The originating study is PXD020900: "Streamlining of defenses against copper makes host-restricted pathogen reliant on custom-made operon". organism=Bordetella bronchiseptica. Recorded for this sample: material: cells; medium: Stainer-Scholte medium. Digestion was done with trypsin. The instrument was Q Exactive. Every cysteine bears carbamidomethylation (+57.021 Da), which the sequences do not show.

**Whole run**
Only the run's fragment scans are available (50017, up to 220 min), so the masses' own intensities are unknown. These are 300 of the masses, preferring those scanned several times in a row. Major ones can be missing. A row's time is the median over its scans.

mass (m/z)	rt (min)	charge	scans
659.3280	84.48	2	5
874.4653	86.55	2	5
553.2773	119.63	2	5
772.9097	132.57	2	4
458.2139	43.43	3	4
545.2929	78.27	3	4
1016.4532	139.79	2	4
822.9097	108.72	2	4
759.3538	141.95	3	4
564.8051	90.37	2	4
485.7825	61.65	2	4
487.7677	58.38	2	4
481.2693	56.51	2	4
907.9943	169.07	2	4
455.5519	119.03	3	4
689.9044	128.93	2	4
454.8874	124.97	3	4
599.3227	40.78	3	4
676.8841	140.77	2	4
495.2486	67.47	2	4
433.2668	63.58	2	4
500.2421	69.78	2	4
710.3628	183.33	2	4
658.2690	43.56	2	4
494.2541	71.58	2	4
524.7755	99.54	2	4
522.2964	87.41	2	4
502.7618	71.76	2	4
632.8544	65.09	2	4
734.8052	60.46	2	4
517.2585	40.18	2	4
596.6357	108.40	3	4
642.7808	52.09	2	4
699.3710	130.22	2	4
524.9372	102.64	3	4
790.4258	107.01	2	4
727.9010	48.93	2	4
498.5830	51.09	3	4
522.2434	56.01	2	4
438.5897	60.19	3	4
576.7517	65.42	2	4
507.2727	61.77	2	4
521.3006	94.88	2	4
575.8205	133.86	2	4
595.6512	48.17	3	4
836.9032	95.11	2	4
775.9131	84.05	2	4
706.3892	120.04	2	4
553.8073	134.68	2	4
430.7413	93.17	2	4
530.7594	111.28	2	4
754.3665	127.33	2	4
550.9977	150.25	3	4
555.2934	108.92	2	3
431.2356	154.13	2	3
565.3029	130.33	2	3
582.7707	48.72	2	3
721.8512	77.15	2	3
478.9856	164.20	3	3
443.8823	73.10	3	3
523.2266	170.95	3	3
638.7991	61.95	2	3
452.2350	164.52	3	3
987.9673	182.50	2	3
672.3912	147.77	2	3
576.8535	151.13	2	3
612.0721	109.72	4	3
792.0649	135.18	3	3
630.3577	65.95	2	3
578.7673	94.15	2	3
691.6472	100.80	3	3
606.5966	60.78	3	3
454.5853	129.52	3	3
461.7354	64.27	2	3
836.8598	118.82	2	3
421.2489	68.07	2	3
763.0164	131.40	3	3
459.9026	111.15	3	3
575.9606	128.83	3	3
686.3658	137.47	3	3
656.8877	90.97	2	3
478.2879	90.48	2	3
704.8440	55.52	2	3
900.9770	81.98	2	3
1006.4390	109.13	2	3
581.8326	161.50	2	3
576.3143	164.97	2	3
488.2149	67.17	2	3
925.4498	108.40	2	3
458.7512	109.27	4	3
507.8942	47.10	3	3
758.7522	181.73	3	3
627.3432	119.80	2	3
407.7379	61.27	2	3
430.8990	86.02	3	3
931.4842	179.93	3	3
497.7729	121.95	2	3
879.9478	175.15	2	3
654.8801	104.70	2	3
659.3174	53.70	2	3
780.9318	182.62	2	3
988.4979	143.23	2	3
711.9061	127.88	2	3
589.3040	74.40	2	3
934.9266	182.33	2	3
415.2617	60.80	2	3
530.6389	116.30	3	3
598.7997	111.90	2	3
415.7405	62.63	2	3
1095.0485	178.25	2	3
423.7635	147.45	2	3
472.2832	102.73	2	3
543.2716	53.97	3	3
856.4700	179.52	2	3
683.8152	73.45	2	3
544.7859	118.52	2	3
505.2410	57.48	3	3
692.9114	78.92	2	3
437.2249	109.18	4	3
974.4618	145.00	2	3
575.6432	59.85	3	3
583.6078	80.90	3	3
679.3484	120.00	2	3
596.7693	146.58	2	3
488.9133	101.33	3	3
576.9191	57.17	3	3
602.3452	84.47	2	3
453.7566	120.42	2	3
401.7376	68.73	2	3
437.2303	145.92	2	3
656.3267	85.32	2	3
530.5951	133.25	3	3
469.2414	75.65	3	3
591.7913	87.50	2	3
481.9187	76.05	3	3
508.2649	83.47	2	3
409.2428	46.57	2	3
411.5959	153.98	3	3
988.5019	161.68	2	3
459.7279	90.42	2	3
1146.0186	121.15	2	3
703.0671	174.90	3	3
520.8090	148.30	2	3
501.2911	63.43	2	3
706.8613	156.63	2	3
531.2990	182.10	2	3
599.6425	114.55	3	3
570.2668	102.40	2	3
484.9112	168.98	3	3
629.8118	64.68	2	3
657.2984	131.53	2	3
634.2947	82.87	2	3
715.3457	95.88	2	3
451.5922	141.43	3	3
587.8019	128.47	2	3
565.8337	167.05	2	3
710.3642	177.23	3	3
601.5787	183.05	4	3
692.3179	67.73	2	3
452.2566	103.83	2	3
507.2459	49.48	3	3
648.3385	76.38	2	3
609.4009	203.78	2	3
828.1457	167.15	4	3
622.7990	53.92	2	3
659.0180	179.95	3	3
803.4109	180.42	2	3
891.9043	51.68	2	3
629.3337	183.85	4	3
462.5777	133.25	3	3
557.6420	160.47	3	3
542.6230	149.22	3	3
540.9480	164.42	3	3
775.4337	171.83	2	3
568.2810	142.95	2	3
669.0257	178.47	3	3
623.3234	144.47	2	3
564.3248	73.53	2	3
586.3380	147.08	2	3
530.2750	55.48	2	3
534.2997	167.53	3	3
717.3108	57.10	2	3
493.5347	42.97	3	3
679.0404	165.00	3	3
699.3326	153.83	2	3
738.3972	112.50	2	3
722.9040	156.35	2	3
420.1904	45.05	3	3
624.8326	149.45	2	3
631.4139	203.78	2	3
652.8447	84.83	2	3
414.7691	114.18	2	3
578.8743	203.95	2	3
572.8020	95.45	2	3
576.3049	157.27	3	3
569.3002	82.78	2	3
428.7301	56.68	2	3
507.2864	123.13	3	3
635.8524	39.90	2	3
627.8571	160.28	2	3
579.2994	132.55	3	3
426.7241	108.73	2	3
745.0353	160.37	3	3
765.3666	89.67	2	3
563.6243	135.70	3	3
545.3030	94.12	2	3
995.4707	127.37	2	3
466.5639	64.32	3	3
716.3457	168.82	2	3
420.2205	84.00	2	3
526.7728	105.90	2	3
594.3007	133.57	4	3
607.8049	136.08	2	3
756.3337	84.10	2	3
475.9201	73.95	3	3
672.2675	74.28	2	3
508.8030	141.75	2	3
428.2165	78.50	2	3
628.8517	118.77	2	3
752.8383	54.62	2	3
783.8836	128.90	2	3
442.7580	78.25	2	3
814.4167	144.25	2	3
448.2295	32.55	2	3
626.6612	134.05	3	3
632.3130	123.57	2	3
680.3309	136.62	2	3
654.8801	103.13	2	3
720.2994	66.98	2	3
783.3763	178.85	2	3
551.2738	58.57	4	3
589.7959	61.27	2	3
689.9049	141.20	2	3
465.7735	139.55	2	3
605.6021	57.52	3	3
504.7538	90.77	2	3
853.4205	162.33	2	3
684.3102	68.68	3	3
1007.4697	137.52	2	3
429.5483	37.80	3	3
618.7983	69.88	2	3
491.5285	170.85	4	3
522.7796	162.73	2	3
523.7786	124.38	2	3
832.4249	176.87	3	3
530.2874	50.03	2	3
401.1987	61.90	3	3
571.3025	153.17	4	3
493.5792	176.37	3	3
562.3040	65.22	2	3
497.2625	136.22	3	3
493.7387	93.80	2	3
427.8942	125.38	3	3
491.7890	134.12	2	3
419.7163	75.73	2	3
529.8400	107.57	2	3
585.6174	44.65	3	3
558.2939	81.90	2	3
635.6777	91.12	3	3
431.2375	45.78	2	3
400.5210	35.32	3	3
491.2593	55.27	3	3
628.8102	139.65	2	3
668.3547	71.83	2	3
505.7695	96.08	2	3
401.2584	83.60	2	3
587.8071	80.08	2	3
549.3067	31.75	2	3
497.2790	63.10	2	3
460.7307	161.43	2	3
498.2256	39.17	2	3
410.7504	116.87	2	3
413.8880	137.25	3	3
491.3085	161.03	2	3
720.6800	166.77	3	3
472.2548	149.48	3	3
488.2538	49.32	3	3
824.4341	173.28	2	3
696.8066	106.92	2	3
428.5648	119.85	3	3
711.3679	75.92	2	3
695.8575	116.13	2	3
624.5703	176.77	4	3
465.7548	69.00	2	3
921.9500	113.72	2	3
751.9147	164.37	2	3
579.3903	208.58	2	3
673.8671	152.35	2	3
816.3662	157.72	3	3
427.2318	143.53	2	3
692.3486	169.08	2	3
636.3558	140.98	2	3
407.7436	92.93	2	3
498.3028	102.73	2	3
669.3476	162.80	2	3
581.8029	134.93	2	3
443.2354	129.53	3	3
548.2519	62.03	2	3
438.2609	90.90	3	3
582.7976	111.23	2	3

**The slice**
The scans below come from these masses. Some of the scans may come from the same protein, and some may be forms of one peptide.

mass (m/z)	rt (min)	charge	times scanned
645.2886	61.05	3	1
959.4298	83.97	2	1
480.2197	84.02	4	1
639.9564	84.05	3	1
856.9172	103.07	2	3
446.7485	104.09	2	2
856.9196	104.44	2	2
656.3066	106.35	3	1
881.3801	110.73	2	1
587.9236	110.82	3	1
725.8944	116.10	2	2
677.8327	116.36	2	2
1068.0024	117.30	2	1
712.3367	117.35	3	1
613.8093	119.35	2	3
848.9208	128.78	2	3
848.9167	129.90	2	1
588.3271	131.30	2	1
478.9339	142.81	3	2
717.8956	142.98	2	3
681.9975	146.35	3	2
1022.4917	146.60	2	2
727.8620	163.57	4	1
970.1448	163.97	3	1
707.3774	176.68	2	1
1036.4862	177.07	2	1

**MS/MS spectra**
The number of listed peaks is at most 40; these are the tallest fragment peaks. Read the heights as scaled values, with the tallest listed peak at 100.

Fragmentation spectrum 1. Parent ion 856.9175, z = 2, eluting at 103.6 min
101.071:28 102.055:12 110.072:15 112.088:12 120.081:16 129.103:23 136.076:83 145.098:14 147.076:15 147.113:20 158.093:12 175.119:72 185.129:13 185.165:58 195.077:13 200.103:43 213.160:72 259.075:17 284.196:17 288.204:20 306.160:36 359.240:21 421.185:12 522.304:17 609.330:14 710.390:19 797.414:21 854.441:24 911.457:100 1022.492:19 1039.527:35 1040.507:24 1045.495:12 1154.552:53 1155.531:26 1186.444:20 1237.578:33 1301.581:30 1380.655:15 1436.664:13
Interpretation: VLAQM[Oxidation]DQGGSTSYALR
How sure: firm
Identified fragments:
101.071	Q immonium
112.088	R-NH3 immonium
136.076	Y immonium
158.093	y1-NH3
175.119	y1
185.129	internal LA
185.165	a2
200.103	internal AQ
213.160	b2
284.196	b3
288.204	y2
359.240	y3
522.304	y4
609.330	y5
710.390	y6
797.414	y7
854.441	y8
911.457	y9
1022.492	y10-NH3
1039.527	y10
1040.507	b11-CH4SO
1154.552	y11
1237.578	y12-CH4SO
1301.581	y12

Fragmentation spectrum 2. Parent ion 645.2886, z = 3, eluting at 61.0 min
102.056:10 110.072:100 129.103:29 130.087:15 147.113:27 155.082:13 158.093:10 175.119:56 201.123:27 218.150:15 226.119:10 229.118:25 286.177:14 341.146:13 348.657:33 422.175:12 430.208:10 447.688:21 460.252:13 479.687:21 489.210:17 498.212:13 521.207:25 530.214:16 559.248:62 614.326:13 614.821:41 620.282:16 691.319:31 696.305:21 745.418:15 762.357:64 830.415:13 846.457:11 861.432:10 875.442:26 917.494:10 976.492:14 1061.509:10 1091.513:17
Interpretation: RDSAEHM[Oxidation]DTIAACGIDR
How sure: firm
Identified fragments:
102.056	E immonium
110.072	H immonium
158.093	y1-NH3
175.119	y1
201.123	internal ID-CO
229.118	internal ID
286.177	internal TIA
348.657	b6(2+)
422.175	b7(2+)
430.208	b4
460.252	y4
479.687	b8(2+)
521.207	b9-H2O(2+)
530.214	b9(2+)
559.248	b5
620.282	y5
691.319	y6
696.305	b6
762.357	y7
875.442	y8
976.492	y9
1091.513	y10

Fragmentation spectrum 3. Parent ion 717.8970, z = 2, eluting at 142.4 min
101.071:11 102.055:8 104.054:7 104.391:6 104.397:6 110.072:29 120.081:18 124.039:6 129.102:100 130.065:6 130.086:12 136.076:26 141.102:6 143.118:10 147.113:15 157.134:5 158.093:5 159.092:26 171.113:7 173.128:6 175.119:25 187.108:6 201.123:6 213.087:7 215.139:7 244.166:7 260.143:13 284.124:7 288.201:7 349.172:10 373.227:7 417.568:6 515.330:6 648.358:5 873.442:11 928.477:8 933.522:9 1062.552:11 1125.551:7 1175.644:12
Interpretation: MKIETALLSVSDK
How sure: firm
Identified fragments:
102.055	E immonium
104.054	M immonium
129.102	y1-H2O
130.086	y1-NH3
147.113	y1
260.143	b2
349.172	y3
373.227	b3
648.358	y6
933.522	y9
1175.644	y11

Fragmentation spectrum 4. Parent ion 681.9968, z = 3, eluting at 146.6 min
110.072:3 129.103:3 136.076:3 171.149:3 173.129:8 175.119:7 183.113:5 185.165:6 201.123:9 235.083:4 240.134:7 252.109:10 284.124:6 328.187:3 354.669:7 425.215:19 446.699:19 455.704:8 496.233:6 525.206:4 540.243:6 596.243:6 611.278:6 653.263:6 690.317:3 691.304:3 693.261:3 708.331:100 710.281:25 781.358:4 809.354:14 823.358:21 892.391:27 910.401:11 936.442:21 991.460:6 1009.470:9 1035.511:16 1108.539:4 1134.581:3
Interpretation: NHGTDAGGVTVVIDPADYSR
How sure: firm
Identified fragments:
110.072	H immonium
136.076	Y immonium
173.129	internal VT-CO
175.119	y1
183.113	internal VT-H2O
201.123	internal VT
235.083	b2-NH3
252.109	b2
284.124	internal DPA
328.187	internal VID
354.669	y6(2+)
425.215	y3
446.699	b10-H2O(2+)
455.704	b10(2+)
496.233	b11-H2O(2+)
525.206	b5
540.243	y4
596.243	b6
611.278	y5
653.263	b7
690.317	y6-H2O
691.304	y6-NH3
693.261	b8-NH3
708.331	y6
710.281	b8
781.358	a9
809.354	b9
823.358	y7
892.391	b10-H2O
910.401	b10
936.442	y8
991.460	b11-H2O
1009.470	b11
1035.511	y9
1108.539	b12
1134.581	y10

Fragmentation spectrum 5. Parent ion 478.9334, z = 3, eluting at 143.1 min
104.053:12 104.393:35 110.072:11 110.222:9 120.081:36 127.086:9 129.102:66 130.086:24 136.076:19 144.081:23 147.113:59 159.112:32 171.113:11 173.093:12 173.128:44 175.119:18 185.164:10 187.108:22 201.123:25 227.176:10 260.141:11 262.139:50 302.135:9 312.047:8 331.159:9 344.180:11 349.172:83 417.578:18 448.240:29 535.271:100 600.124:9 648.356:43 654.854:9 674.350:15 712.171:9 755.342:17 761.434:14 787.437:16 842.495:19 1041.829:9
The same neutral mass as scan 3, at another charge. Recurring here: that scan's b2, y1, y3 and y6.
Interpretation: MKIETALLSVSDK
How sure: firm
Identified fragments:
104.053	M immonium
129.102	y1-H2O
130.086	y1-NH3
147.113	y1
159.112	internal SV-CO
173.093	internal TA
173.128	internal LS-CO
187.108	internal SV
201.123	internal LS
227.176	internal LL
260.141	b2
262.139	y2
302.135	internal ETA
331.159	y3-H2O
344.180	internal IET
349.172	y3
448.240	y4
535.271	y5
648.356	y6
674.350	b6
761.434	y7
787.437	b7

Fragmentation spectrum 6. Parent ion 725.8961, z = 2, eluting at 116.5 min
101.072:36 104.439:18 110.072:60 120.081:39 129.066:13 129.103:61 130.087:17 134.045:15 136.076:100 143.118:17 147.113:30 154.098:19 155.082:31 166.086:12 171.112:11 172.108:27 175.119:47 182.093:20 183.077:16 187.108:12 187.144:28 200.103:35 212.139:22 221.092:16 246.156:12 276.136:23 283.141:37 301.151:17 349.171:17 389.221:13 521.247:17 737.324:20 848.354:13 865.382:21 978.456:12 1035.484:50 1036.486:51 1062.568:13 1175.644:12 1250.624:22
Relative to scan 3, the neutral mass is about 16.00 Da heavier. The peaks in common include scan 3's y1, y3 and y11. Shifted by that mass: scan 3's b2 to 276.136, b3 to 389.221.
Interpretation: M[Oxidation]KIETALLSVSDK
How sure: good
Identified fragments:
129.103	y1-H2O
130.087	y1-NH3
147.113	y1
212.139	b2-CH4SO
276.136	b2
349.171	y3
389.221	b3
1062.568	y10
1175.644	y11

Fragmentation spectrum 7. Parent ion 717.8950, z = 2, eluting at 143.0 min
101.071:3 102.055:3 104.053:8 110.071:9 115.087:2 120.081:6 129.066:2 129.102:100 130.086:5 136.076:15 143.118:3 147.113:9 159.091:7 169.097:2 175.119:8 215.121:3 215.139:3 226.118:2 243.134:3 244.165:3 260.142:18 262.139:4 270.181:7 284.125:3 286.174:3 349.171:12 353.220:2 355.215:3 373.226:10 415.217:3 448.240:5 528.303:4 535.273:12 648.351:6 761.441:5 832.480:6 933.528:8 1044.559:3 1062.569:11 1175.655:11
Same neutral mass as scan 5, in a different charge state and at about the same time. The peaks in common include scan 5's b2, y1, y2, y3, y4, y5, y6 and y7.
Interpretation: MKIETALLSVSDK
How sure: firm
Identified fragments:
102.055	E immonium
104.053	M immonium
129.102	y1-H2O
130.086	y1-NH3
147.113	y1
215.139	internal IE-CO
243.134	internal IE
260.142	b2
262.139	y2
286.174	internal TAL
349.171	y3
355.215	b3-H2O
373.226	b3
415.217	internal IETA
448.240	y4
535.273	y5
648.351	y6
761.441	y7
832.480	y8
933.528	y9
1044.559	y10-H2O
1062.569	y10
1175.655	y11

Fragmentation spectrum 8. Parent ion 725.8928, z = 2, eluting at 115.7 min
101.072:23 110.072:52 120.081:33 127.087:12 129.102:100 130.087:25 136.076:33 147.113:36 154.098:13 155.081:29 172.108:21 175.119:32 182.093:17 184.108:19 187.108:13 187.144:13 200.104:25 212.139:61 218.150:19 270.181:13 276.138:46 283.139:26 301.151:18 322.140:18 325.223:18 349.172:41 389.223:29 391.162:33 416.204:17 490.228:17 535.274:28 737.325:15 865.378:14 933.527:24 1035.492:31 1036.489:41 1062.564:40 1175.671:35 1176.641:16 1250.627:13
Same precursor as scan 6. The peaks in common include that scan's b2, b3, y1, y3 and y10.
Interpretation: M[Oxidation]KIETALLSVSDK
How sure: firm
Identified fragments:
129.102	y1-H2O
130.087	y1-NH3
147.113	y1
212.139	b2-CH4SO
276.138	b2
325.223	b3-CH4SO
349.172	y3
389.223	b3
535.274	y5
933.527	y9
1062.564	y10

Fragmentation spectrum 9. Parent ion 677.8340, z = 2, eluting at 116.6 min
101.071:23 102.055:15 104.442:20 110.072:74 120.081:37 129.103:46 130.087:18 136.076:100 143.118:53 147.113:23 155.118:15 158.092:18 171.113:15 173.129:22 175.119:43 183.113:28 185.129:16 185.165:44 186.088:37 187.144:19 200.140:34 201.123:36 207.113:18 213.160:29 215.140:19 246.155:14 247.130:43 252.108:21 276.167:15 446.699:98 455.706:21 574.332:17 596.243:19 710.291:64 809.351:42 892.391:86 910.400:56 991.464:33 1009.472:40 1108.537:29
Compared with scan 4, this peptide measures about 689.32 Da lighter. The peaks in common include that scan's b2, b6, b8, b9, b10, b10(2+), b11 and b12. Shifted by that mass: scan 4's y8 to 247.130 (y2 here).
Interpretation: NHGTDAGGVTVVID
How sure: firm
Identified fragments:
110.072	H immonium
173.129	internal VT-CO
183.113	internal VT-H2O
185.165	internal VI-CO
186.088	internal AGG
201.123	internal VT
213.160	internal VI
247.130	y2
252.108	b2
446.699	b10-H2O(2+)
455.706	b10(2+)
596.243	b6
710.291	b8
809.351	b9
892.391	b10-H2O
910.400	b10
991.464	b11-H2O
1009.472	b11
1108.537	b12

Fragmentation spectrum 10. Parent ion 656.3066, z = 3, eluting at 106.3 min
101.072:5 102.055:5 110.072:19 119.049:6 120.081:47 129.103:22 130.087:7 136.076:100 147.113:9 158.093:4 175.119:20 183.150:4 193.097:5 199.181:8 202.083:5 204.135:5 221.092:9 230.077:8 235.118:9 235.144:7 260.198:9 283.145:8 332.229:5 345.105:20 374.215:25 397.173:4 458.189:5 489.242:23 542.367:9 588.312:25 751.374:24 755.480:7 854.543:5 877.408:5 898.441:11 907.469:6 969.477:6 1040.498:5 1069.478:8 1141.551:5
Interpretation: YGENPHQTAAFYVDAQR
How sure: firm
Identified fragments:
101.072	Q immonium
102.055	E immonium
110.072	H immonium
120.081	F immonium
136.076	Y immonium
158.093	y1-NH3
175.119	y1
193.097	a2
221.092	b2
235.118	internal PH
374.215	y3
489.242	y4
588.312	y5
751.374	y6
898.441	y7
969.477	y8
1069.478	b10

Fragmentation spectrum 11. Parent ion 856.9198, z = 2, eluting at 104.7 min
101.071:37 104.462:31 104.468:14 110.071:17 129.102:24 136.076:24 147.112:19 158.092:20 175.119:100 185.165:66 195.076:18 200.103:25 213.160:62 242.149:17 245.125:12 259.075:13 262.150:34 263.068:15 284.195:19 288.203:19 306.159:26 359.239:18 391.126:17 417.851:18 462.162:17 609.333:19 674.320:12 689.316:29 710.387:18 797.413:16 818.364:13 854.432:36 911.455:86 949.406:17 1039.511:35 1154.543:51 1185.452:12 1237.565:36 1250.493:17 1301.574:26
Same precursor as scan 1. The peaks in common include that scan's y5, y6, y7, y8, y9, y10, y11 and y12.
Interpretation: VLAQM[Oxidation]DQGGSTSYALR
How sure: firm
Identified fragments:
101.071	Q immonium
136.076	Y immonium
158.092	y1-NH3
175.119	y1
185.165	a2
200.103	internal AQ
213.160	b2
263.068	internal M[Oxidation]D
284.195	b3
288.203	y2
359.239	y3
391.126	internal QM[Oxidation]D
462.162	internal AQM[Oxidation]D
609.333	y5
674.320	b6
710.387	y6
797.413	y7
854.432	y8
911.455	y9
1039.511	y10
1154.543	y11
1301.574	y12

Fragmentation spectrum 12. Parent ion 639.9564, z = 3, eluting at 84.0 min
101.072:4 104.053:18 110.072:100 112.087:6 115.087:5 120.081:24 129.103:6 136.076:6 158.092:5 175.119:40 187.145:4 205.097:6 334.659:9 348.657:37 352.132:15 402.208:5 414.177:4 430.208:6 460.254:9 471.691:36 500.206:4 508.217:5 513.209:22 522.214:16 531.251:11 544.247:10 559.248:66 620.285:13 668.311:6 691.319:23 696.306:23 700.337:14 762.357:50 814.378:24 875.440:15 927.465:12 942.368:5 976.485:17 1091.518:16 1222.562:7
Relative to scan 2, the neutral mass is about 16.00 Da lighter. The peaks in common include scan 2's y1, y4, y5, y6, y7, y8, y9 and y10. Moved by the same mass, divided by the ion's charge: scan 2's b7(2+) to 414.177, b8(2+) to 471.691, b9(2+) to 522.214.
Interpretation: RDSAEHMDTIAACGIDR
How sure: firm
Identified fragments:
104.053	M immonium
110.072	H immonium
112.087	R-NH3 immonium
158.092	y1-NH3
175.119	y1
348.657	b6(2+)
402.208	a4
414.177	b7(2+)
430.208	b4
460.254	y4
471.691	b8(2+)
513.209	b9-H2O(2+)
522.214	b9(2+)
531.251	a5
559.248	b5
620.285	y5
668.311	a6
691.319	y6
696.306	b6
762.357	y7
875.440	y8
942.368	b8
976.485	y9
1091.518	y10
1222.562	y11

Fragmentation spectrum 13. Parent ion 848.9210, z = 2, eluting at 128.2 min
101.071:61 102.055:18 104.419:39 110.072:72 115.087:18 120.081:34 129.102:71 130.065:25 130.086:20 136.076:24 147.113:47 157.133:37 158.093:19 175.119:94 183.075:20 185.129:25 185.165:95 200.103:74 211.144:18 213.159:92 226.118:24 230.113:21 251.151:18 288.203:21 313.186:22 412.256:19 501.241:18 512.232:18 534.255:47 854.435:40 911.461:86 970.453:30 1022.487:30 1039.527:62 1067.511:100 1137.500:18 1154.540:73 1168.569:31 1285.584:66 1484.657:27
Against scan 1, this peptide measures about 15.99 Da lighter. The peaks in common include scan 1's b2, y1, y2, y8, y9, y10 and y11. Moved by the same mass: scan 1's y12 to 1285.584.
Interpretation: VLAQMDQGGSTSYALR
How sure: firm
Identified fragments:
101.071	Q immonium
136.076	Y immonium
157.133	internal LA-CO
158.093	y1-NH3
175.119	y1
185.129	internal LA
185.165	a2
200.103	internal AQ
213.159	b2
288.203	y2
313.186	internal LAQ
412.256	b4
854.435	y8
911.461	y9
1022.487	y10-NH3
1039.527	y10
1137.500	y11-NH3
1154.540	y11
1285.584	y12

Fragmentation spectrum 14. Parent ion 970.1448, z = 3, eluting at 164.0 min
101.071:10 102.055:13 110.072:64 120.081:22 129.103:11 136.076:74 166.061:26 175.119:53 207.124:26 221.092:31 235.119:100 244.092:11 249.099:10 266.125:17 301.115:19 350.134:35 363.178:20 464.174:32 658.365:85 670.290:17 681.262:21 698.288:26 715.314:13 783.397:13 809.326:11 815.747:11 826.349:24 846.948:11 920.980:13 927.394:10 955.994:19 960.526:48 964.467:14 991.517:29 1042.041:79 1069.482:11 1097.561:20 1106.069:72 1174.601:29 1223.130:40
Compared with scan 10, this peptide measures about 941.51 Da heavier. Recurring here: scan 10's b2, b10 and y1.
Interpretation: YGENPHQTAAFYVDAQRPAGLLGNYR
How sure: firm
Identified fragments:
101.071	Q immonium
102.055	E immonium
110.072	H immonium
120.081	F immonium
136.076	Y immonium
175.119	y1
207.124	internal PH-CO
221.092	b2
235.119	internal PH
244.092	internal EN
266.125	internal HQ
301.115	internal GEN
350.134	b3
363.178	internal PHQ
464.174	b4
658.365	y12(2+)
670.290	a6
681.262	b6-NH3
698.288	b6
809.326	b7-NH3
826.349	b7
846.948	y15(2+)
927.394	b8
955.994	y17(2+)
960.526	y9
964.467	prec-NH3(3+)
991.517	y18(2+)
1042.041	y19(2+)
1069.482	b10
1097.561	y20-NH3(2+)
1106.069	y20(2+)
1174.601	y21(2+)
1223.130	y22(2+)

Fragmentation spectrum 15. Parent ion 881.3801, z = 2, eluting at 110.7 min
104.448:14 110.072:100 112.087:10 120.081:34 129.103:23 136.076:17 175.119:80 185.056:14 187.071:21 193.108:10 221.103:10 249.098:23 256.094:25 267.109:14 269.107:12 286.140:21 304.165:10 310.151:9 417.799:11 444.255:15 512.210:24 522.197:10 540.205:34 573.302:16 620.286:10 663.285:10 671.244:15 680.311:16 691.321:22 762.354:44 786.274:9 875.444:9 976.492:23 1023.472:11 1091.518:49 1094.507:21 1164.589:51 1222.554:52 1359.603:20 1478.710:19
Compared with scan 12, the neutral mass is about 156.10 Da lighter. Recurring here: scan 12's y1, y5, y6, y7, y8, y9, y10 and y11. Shifted by that mass: scan 12's b6 to 540.205 (b5 here), b8 to 786.274 (b7 here).
Interpretation: DSAEHMDTIAACGIDR
How sure: firm
Identified fragments:
110.072	H immonium
112.087	R-NH3 immonium
175.119	y1
185.056	b2-H2O
249.098	internal EH-H2O
256.094	b3-H2O
267.109	internal EH
269.107	internal HM
286.140	internal GID
512.210	a5
522.197	b5-H2O
540.205	b5
620.286	y5
671.244	b6
680.311	y12(2+)
691.321	y6
762.354	y7
786.274	b7
875.444	y8
976.492	y9
1091.518	y10
1222.554	y11
1359.603	y12

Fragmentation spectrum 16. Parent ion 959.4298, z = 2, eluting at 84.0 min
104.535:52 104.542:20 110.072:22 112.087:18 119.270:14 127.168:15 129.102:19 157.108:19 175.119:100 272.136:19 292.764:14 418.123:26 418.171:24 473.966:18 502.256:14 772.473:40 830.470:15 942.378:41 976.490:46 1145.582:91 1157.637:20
Same neutral mass as scan 12, at another charge and at about the same time. Recurring here: that scan's b8, y1 and y9.
Interpretation: RDSAEHMDTIAACGIDR
How sure: tentative
Identified fragments:
110.072	H immonium
112.087	R-NH3 immonium
157.108	y1-H2O
175.119	y1
272.136	b2
942.378	b8
976.490	y9

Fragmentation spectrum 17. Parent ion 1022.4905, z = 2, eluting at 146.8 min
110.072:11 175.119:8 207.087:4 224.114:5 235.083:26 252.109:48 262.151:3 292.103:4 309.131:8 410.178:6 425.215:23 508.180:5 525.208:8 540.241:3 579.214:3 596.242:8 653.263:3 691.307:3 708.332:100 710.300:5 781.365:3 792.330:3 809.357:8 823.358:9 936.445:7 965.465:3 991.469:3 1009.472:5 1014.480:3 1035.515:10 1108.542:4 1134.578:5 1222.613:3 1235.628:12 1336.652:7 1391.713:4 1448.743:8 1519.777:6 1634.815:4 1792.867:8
The same neutral mass as scan 4, in a different charge state and at about the same time. Shared peaks include that scan's y1, y3, y4, y6, y7, y8, y9 and y10.
Interpretation: NHGTDAGGVTVVIDPADYSR
How sure: firm
Identified fragments:
110.072	H immonium
175.119	y1
224.114	a2
235.083	b2-NH3
252.109	b2
262.151	y2
292.103	b3-NH3
309.131	b3
410.178	b4
425.215	y3
508.180	b5-NH3
525.208	b5
540.241	y4
579.214	b6-NH3
596.242	b6
653.263	b7
691.307	y6-NH3
708.332	y6
792.330	b9-NH3
809.357	b9
823.358	y7
936.445	y8
965.465	y19(2+)
991.469	b11-H2O
1009.472	b11
1035.515	y9
1108.542	b12
1134.578	y10
1235.628	y11
1336.652	b14
1391.713	y13
1448.743	y14
1519.777	y15
1634.815	y16
1792.867	y18

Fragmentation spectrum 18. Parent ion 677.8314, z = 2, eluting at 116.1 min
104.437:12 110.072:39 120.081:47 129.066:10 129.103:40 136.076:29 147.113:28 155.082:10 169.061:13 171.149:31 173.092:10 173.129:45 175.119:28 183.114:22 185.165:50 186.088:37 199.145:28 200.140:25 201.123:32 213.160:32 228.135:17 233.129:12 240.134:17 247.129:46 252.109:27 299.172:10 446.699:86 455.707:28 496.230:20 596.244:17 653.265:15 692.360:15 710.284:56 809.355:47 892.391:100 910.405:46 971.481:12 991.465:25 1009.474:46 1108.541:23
The same precursor as scan 9. Shared peaks include that scan's b6, b8, b9, b10, b10(2+), b11, b12 and y2.
Interpretation: NHGTDAGGVTVVID
How sure: firm
Identified fragments:
110.072	H immonium
129.066	internal AG
171.149	internal VV-CO
173.129	internal VT-CO
183.114	internal VT-H2O
185.165	internal VI-CO
186.088	internal AGG
199.145	internal VV
201.123	internal VT
213.160	internal VI
247.129	y2
252.109	b2
446.699	b10-H2O(2+)
455.707	b10(2+)
496.230	b11-H2O(2+)
596.244	b6
653.265	b7
710.284	b8
809.355	b9
892.391	b10-H2O
910.405	b10
991.465	b11-H2O
1009.474	b11
1108.541	b12

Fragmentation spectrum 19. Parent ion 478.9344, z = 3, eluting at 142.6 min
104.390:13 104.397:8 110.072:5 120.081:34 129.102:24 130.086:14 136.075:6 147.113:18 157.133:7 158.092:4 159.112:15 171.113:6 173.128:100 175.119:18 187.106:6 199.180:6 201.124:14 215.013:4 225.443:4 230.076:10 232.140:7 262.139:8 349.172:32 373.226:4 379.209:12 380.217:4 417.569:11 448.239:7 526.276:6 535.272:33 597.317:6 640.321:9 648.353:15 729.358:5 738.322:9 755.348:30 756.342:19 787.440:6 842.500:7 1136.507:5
Same neutral mass as scan 3, in a different charge state and at about the same time. Recurring here: scan 3's b3, y1, y3 and y6.
Interpretation: MKIETALLSVSDK
How sure: firm
Identified fragments:
129.102	y1-H2O
130.086	y1-NH3
147.113	y1
262.139	y2
349.172	y3
373.226	b3
448.239	y4
535.272	y5
648.353	y6
787.440	b7

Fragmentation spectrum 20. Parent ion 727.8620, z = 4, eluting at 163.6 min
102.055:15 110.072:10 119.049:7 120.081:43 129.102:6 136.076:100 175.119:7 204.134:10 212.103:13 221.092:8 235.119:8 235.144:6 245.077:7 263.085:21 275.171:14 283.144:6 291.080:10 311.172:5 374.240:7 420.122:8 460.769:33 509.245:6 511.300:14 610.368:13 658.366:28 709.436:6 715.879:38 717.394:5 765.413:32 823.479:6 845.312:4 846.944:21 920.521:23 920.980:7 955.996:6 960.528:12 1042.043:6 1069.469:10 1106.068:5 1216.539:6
Same neutral mass as scan 14, at another charge and at about the same time. Recurring here: scan 14's b10, y1, y9, y12(2+), y15(2+), y17(2+), y19(2+) and y20(2+).
Interpretation: YGENPHQTAAFYVDAQRPAGLLGNYR
How sure: good
Identified fragments:
102.055	E immonium
110.072	H immonium
120.081	F immonium
136.076	Y immonium
175.119	y1
212.103	internal NP
221.092	b2
235.119	internal PH
509.245	y4
658.366	y12(2+)
715.879	y13(2+)
765.413	y14(2+)
846.944	y15(2+)
955.996	y17(2+)
960.528	y9
1042.043	y19(2+)
1069.469	b10
1106.068	y20(2+)
1216.539	b11

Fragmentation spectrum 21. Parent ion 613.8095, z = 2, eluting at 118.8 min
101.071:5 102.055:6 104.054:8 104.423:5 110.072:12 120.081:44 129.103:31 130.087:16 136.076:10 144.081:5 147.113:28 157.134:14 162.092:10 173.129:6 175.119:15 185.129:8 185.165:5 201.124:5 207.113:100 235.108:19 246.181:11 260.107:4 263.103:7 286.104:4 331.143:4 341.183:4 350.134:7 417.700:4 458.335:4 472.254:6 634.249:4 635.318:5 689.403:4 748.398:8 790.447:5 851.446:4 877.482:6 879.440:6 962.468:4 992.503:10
Interpretation: SFDSTACVIVK
How sure: firm
Identified fragments:
120.081	F immonium
129.103	y1-H2O
130.087	y1-NH3
147.113	y1
207.113	a2
235.108	b2
246.181	y2
260.107	internal CV
263.103	internal FD
331.143	internal ACV
350.134	b3
458.335	y4
689.403	y6
790.447	y7
877.482	y8
992.503	y9

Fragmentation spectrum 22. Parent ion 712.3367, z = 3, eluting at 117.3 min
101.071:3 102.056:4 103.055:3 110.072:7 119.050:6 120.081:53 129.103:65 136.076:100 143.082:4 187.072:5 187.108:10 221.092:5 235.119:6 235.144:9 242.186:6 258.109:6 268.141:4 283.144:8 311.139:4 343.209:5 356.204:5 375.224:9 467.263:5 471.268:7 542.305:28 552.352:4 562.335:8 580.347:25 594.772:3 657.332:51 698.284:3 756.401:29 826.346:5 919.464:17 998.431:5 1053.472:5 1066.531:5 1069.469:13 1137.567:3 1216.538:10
Compared with scan 10, the neutral mass is about 168.09 Da heavier. Shared peaks include that scan's b2 and b10. Shifted by that mass: that scan's y1 to 343.209 (y3 here), y3 to 542.305 (y5 here), y4 to 657.332 (y6 here), y5 to 756.401 (y7 here), y6 to 919.464 (y8 here).
Interpretation: YGENPHQTAAFYVDAQRPA
How sure: firm
Identified fragments:
101.071	Q immonium
102.056	E immonium
110.072	H immonium
120.081	F immonium
136.076	Y immonium
143.082	internal AA
187.072	internal GE
187.108	y2
221.092	b2
235.119	internal PH
283.144	internal FY-CO
311.139	internal FY
343.209	y3
356.204	internal AQR
471.268	y4
542.305	y5
657.332	y6
698.284	b6
756.401	y7
826.346	b7
919.464	y8
998.431	b9
1066.531	y9
1069.469	b10
1137.567	y10
1216.538	b11

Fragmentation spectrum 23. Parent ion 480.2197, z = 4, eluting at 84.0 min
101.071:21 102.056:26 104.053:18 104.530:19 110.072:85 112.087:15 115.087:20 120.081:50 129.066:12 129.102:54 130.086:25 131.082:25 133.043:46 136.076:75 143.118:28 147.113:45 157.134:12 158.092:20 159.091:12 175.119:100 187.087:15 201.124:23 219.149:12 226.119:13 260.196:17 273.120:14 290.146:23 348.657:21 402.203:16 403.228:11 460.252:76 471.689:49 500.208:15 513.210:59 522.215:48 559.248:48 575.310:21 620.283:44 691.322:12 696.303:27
The same neutral mass as scan 12, in a different charge state and at about the same time. Shared peaks include scan 12's b6, b6(2+), b8(2+), b9(2+), y1, y4, y5 and y6.
Interpretation: RDSAEHMDTIAACGIDR
How sure: firm
Identified fragments:
102.056	E immonium
104.053	M immonium
110.072	H immonium
112.087	R-NH3 immonium
133.043	C(cam) immonium
158.092	y1-NH3
175.119	y1
273.120	y2-NH3
290.146	y2
348.657	b6(2+)
403.228	y3
460.252	y4
471.689	b8(2+)
513.210	b9-H2O(2+)
522.215	b9(2+)
559.248	b5
620.283	y5
691.322	y6
696.303	b6

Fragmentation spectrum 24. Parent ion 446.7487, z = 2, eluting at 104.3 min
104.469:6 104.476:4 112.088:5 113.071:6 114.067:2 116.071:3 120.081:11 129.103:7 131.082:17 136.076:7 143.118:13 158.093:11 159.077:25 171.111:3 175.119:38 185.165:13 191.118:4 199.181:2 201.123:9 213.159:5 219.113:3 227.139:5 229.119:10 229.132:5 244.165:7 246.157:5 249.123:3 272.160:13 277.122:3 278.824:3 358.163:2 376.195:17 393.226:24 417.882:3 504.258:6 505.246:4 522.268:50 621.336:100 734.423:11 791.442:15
Interpretation: TGIVEFAR
How sure: firm
Identified fragments:
112.088	R-NH3 immonium
120.081	F immonium
131.082	a2
143.118	internal GI-CO
158.093	y1-NH3
159.077	b2
171.111	internal GI
175.119	y1
185.165	internal IV-CO
191.118	internal FA-CO
201.123	internal VE-CO
213.159	internal IV
219.113	internal FA
229.119	internal VE
229.132	y2-NH3
244.165	a3
246.157	y2
272.160	b3
376.195	y3-NH3
393.226	y3
504.258	y4-H2O
505.246	y4-NH3
522.268	y4
621.336	y5
734.423	y6
791.442	y7

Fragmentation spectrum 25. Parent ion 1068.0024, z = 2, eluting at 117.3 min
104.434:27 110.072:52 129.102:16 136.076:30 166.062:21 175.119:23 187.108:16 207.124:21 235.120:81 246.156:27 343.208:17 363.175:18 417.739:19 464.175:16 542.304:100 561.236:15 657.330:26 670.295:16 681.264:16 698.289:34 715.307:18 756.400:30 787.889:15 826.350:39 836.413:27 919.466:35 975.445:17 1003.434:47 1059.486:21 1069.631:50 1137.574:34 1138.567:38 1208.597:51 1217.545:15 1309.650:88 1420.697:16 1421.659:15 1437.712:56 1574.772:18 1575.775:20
The same neutral mass as scan 22, at another charge and at about the same time. The peaks in common include scan 22's b7, y2, y3, y5, y6, y7, y8 and y10.
Interpretation: YGENPHQTAAFYVDAQRPA
How sure: firm
Identified fragments:
110.072	H immonium
136.076	Y immonium
187.108	y2
207.124	internal PH-CO
235.120	internal PH
343.208	y3
363.175	internal PHQ
464.175	b4
542.304	y5
561.236	b5
657.330	y6
670.295	a6
681.264	b6-NH3
698.289	b6
756.400	y7
787.889	y14(2+)
826.350	b7
836.413	y15(2+)
919.466	y8
1059.486	prec-NH3(2+)
1137.574	y10
1208.597	y11
1309.650	y12
1420.697	y13-NH3
1437.712	y13
1574.772	y14
1575.775	y14 isotope

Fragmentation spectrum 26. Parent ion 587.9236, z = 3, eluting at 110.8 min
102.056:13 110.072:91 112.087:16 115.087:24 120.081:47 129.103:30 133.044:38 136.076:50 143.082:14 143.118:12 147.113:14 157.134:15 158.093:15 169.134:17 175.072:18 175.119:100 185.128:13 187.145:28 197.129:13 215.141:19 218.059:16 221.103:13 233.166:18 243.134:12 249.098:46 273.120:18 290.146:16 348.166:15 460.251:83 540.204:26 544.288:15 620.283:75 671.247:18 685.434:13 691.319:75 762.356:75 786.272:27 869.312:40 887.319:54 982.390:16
The same neutral mass as scan 15, at another charge and at about the same time. The peaks in common include scan 15's b5, b6, b7, y1, y5, y6 and y7.
Interpretation: DSAEHMDTIAACGIDR
How sure: firm
Identified fragments:
102.056	E immonium
110.072	H immonium
112.087	R-NH3 immonium
115.087	internal AA-CO
133.044	C(cam) immonium
143.082	internal AA
157.134	internal IA-CO
158.093	y1-NH3
175.072	a2
175.119	y1
185.128	internal IA
187.145	internal TI-CO
197.129	internal TI-H2O
215.141	internal TI
218.059	internal CG
273.120	y2-NH3
290.146	y2
460.251	y4
540.204	b5
620.283	y5
671.247	b6
691.319	y6
762.356	y7
786.272	b7
869.312	b8-H2O
887.319	b8
982.390	b9-H2O

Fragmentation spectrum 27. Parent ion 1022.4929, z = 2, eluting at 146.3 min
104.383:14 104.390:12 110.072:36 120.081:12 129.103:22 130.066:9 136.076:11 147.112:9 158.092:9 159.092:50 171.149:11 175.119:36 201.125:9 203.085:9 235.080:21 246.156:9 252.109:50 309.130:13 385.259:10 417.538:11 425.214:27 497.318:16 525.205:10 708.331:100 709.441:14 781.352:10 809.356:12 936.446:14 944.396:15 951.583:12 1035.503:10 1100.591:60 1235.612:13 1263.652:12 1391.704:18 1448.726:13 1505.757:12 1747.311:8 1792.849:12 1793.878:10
Same neutral mass as scan 4, at another charge and at about the same time. The peaks in common include that scan's b2, b5, b9, y1, y3, y6, y8 and y9.
Interpretation: NHGTDAGGVTVVIDPADYSR
How sure: firm
Identified fragments:
110.072	H immonium
136.076	Y immonium
158.092	y1-NH3
175.119	y1
201.125	internal VT
235.080	b2-NH3
252.109	b2
309.130	b3
425.214	y3
525.205	b5
708.331	y6
809.356	b9
936.446	y8
1035.503	y9
1235.612	y11
1391.704	y13
1448.726	y14
1792.849	y18

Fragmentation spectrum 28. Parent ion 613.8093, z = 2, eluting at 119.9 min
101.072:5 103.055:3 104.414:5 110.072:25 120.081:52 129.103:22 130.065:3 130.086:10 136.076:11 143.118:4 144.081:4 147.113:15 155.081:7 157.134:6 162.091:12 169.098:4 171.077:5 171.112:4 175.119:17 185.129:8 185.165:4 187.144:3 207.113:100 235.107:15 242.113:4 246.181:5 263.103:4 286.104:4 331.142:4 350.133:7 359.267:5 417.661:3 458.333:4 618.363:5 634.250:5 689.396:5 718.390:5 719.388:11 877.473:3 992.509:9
Same precursor as scan 21. Recurring here: scan 21's b2, b3, y1, y2, y4, y6, y8 and y9.
Interpretation: SFDSTACVIVK
How sure: firm
Identified fragments:
120.081	F immonium
129.103	y1-H2O
130.086	y1-NH3
147.113	y1
207.113	a2
235.107	b2
246.181	y2
263.103	internal FD
331.142	internal ACV
350.133	b3
359.267	y3
458.333	y4
618.363	y5
689.396	y6
877.473	y8
992.509	y9

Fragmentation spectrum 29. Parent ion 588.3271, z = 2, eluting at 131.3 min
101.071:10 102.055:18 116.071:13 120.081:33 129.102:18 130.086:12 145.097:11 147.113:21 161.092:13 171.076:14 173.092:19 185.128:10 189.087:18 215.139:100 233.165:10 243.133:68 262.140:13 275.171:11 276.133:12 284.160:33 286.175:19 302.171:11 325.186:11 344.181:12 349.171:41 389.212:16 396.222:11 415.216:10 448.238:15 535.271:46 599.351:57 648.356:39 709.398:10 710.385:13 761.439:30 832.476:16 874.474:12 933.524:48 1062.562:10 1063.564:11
Relative to scan 7, the neutral mass is about 259.14 Da lighter. Recurring here: that scan's y3, y4, y5, y6, y7, y8, y9 and y10.
Interpretation: IETALLSVSDK
How sure: firm
Identified fragments:
102.055	E immonium
129.102	y1-H2O
130.086	y1-NH3
145.097	internal TA-CO
147.113	y1
173.092	internal TA
185.128	internal AL
215.139	a2
243.133	b2
262.140	y2
286.175	internal TAL
344.181	b3
349.171	y3
415.216	b4
448.238	y4
535.271	y5
648.356	y6
761.439	y7
832.476	y8
933.524	y9
1062.562	y10
1063.564	y10 isotope
Likely also present: STLFQPLNAGK, charge 2, m/z 588.32; its peaks: b2 189.087, y3 275.171, b3 302.171, y4 389.212, y6 599.351, y8 874.474

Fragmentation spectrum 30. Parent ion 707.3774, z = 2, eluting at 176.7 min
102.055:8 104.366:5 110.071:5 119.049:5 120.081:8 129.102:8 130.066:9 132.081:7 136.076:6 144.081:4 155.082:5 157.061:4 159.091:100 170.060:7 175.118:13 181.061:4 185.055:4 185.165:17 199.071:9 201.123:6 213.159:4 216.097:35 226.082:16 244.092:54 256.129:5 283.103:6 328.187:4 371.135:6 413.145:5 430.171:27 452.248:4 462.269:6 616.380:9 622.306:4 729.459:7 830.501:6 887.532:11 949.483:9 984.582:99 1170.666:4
Interpretation: NEWPGTLTIQVR
How sure: firm
Identified fragments:
102.055	E immonium
155.082	internal PG
159.091	W immonium
175.118	y1
216.097	a2
226.082	b2-H2O
244.092	b2
256.129	internal PGT
413.145	b3-NH3
430.171	b3
616.380	y5
729.459	y6
830.501	y7
887.532	y8
984.582	y9
1170.666	y10

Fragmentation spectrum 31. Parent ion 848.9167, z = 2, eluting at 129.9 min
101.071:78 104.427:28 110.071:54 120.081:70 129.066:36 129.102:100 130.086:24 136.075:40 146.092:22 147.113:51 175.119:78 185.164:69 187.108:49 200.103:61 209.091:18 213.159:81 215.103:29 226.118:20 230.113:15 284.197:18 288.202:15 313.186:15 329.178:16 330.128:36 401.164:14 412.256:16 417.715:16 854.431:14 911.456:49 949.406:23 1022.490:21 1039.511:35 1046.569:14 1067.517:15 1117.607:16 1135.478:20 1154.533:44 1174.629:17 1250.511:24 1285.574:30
Same precursor as scan 13, but 2 min later. Recurring here: that scan's b4, y1, y2, y8, y9, y10, y11 and y12.
Interpretation: VLAQMDQGGSTSYALR
How sure: firm
Identified fragments:
101.071	Q immonium
136.075	Y immonium
175.119	y1
185.164	a2
213.159	b2
284.197	b3
288.202	y2
313.186	internal LAQ
412.256	b4
854.431	y8
911.456	y9
1022.490	y10-NH3
1039.511	y10
1154.533	y11
1285.574	y12

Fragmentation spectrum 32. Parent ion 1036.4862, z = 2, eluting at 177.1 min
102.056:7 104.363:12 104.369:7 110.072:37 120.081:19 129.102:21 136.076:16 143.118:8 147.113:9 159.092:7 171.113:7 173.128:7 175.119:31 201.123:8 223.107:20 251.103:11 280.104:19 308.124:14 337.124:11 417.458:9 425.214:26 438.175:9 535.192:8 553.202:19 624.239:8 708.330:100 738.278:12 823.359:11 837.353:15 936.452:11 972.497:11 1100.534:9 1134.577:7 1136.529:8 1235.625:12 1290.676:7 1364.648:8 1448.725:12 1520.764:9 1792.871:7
Against scan 27, this peptide measures about 27.99 Da heavier. The peaks in common include that scan's y1, y3, y6, y8, y11, y14 and y18. Shifted by that mass: scan 27's b2 to 280.104, b3 to 337.124, b5 to 553.202, b9 to 837.353.
Interpretation: [Formyl]-NHGTDAGGVTVVIDPADYSR
How sure: good
Identified fragments:
110.072	H immonium
136.076	Y immonium
173.128	internal VT-CO
175.119	y1
201.123	internal VT
223.107	internal YS-CO
251.103	internal YS
280.104	b2
337.124	b3
425.214	y3
438.175	b4
535.192	b5-H2O
553.202	b5
624.239	b6
708.330	y6
738.278	b8
823.359	y7
837.353	b9
936.452	y8
1134.577	y10
1136.529	b12
1235.625	y11
1364.648	b14
1448.725	y14
1792.871	y18

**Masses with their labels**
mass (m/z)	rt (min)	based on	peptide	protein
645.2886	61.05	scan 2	RDSAEHM[Oxidation]DTIAACGIDR	purH
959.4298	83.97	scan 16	RDSAEHMDTIAACGIDR (uncertain)	purH, if the peptide is right
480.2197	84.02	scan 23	RDSAEHMDTIAACGIDR	purH
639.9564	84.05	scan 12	RDSAEHMDTIAACGIDR	purH
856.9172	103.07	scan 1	VLAQM[Oxidation]DQGGSTSYALR	purH
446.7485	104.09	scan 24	TGIVEFAR	purH
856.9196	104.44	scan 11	VLAQM[Oxidation]DQGGSTSYALR	purH
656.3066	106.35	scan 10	YGENPHQTAAFYVDAQR	purH
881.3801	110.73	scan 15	DSAEHMDTIAACGIDR	purH
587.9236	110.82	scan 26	DSAEHMDTIAACGIDR	purH
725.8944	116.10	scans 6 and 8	M[Oxidation]KIETALLSVSDK	purH
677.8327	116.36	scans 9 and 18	NHGTDAGGVTVVID	purH
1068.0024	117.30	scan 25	YGENPHQTAAFYVDAQRPA	purH
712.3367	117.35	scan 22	YGENPHQTAAFYVDAQRPA	purH
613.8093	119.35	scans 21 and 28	SFDSTACVIVK	purH
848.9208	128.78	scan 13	VLAQMDQGGSTSYALR	purH
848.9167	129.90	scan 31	VLAQMDQGGSTSYALR	purH
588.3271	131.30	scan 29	IETALLSVSDK	purH
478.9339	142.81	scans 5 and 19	MKIETALLSVSDK	purH
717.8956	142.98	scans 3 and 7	MKIETALLSVSDK	purH
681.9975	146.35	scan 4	NHGTDAGGVTVVIDPADYSR	purH
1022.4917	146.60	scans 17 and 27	NHGTDAGGVTVVIDPADYSR	purH
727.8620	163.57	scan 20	YGENPHQTAAFYVDAQRPAGLLGNYR	purH
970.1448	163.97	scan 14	YGENPHQTAAFYVDAQRPAGLLGNYR	purH
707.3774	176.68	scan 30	NEWPGTLTIQVR	purH
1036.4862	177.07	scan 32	[Formyl]-NHGTDAGGVTVVIDPADYSR	purH

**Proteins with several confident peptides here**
- Scans 1, 2, 3, 4, 5, 6, 7, 8, 9, 10, 11, 12, 13, 14, 15, 17, 18, 19, 20, 21, 22, 23, 24, 25, 26, 27, 28, 29, 30, 31 and 32: 13 peptides of Bifunctional purine biosynthesis protein PurH (purH, A0ABR4RB19). These scans cover residues 1-21, 79-95, 138-173, 212-223, 230-255 and 279-289 of its 529 residues. Scan 16 may belong here too.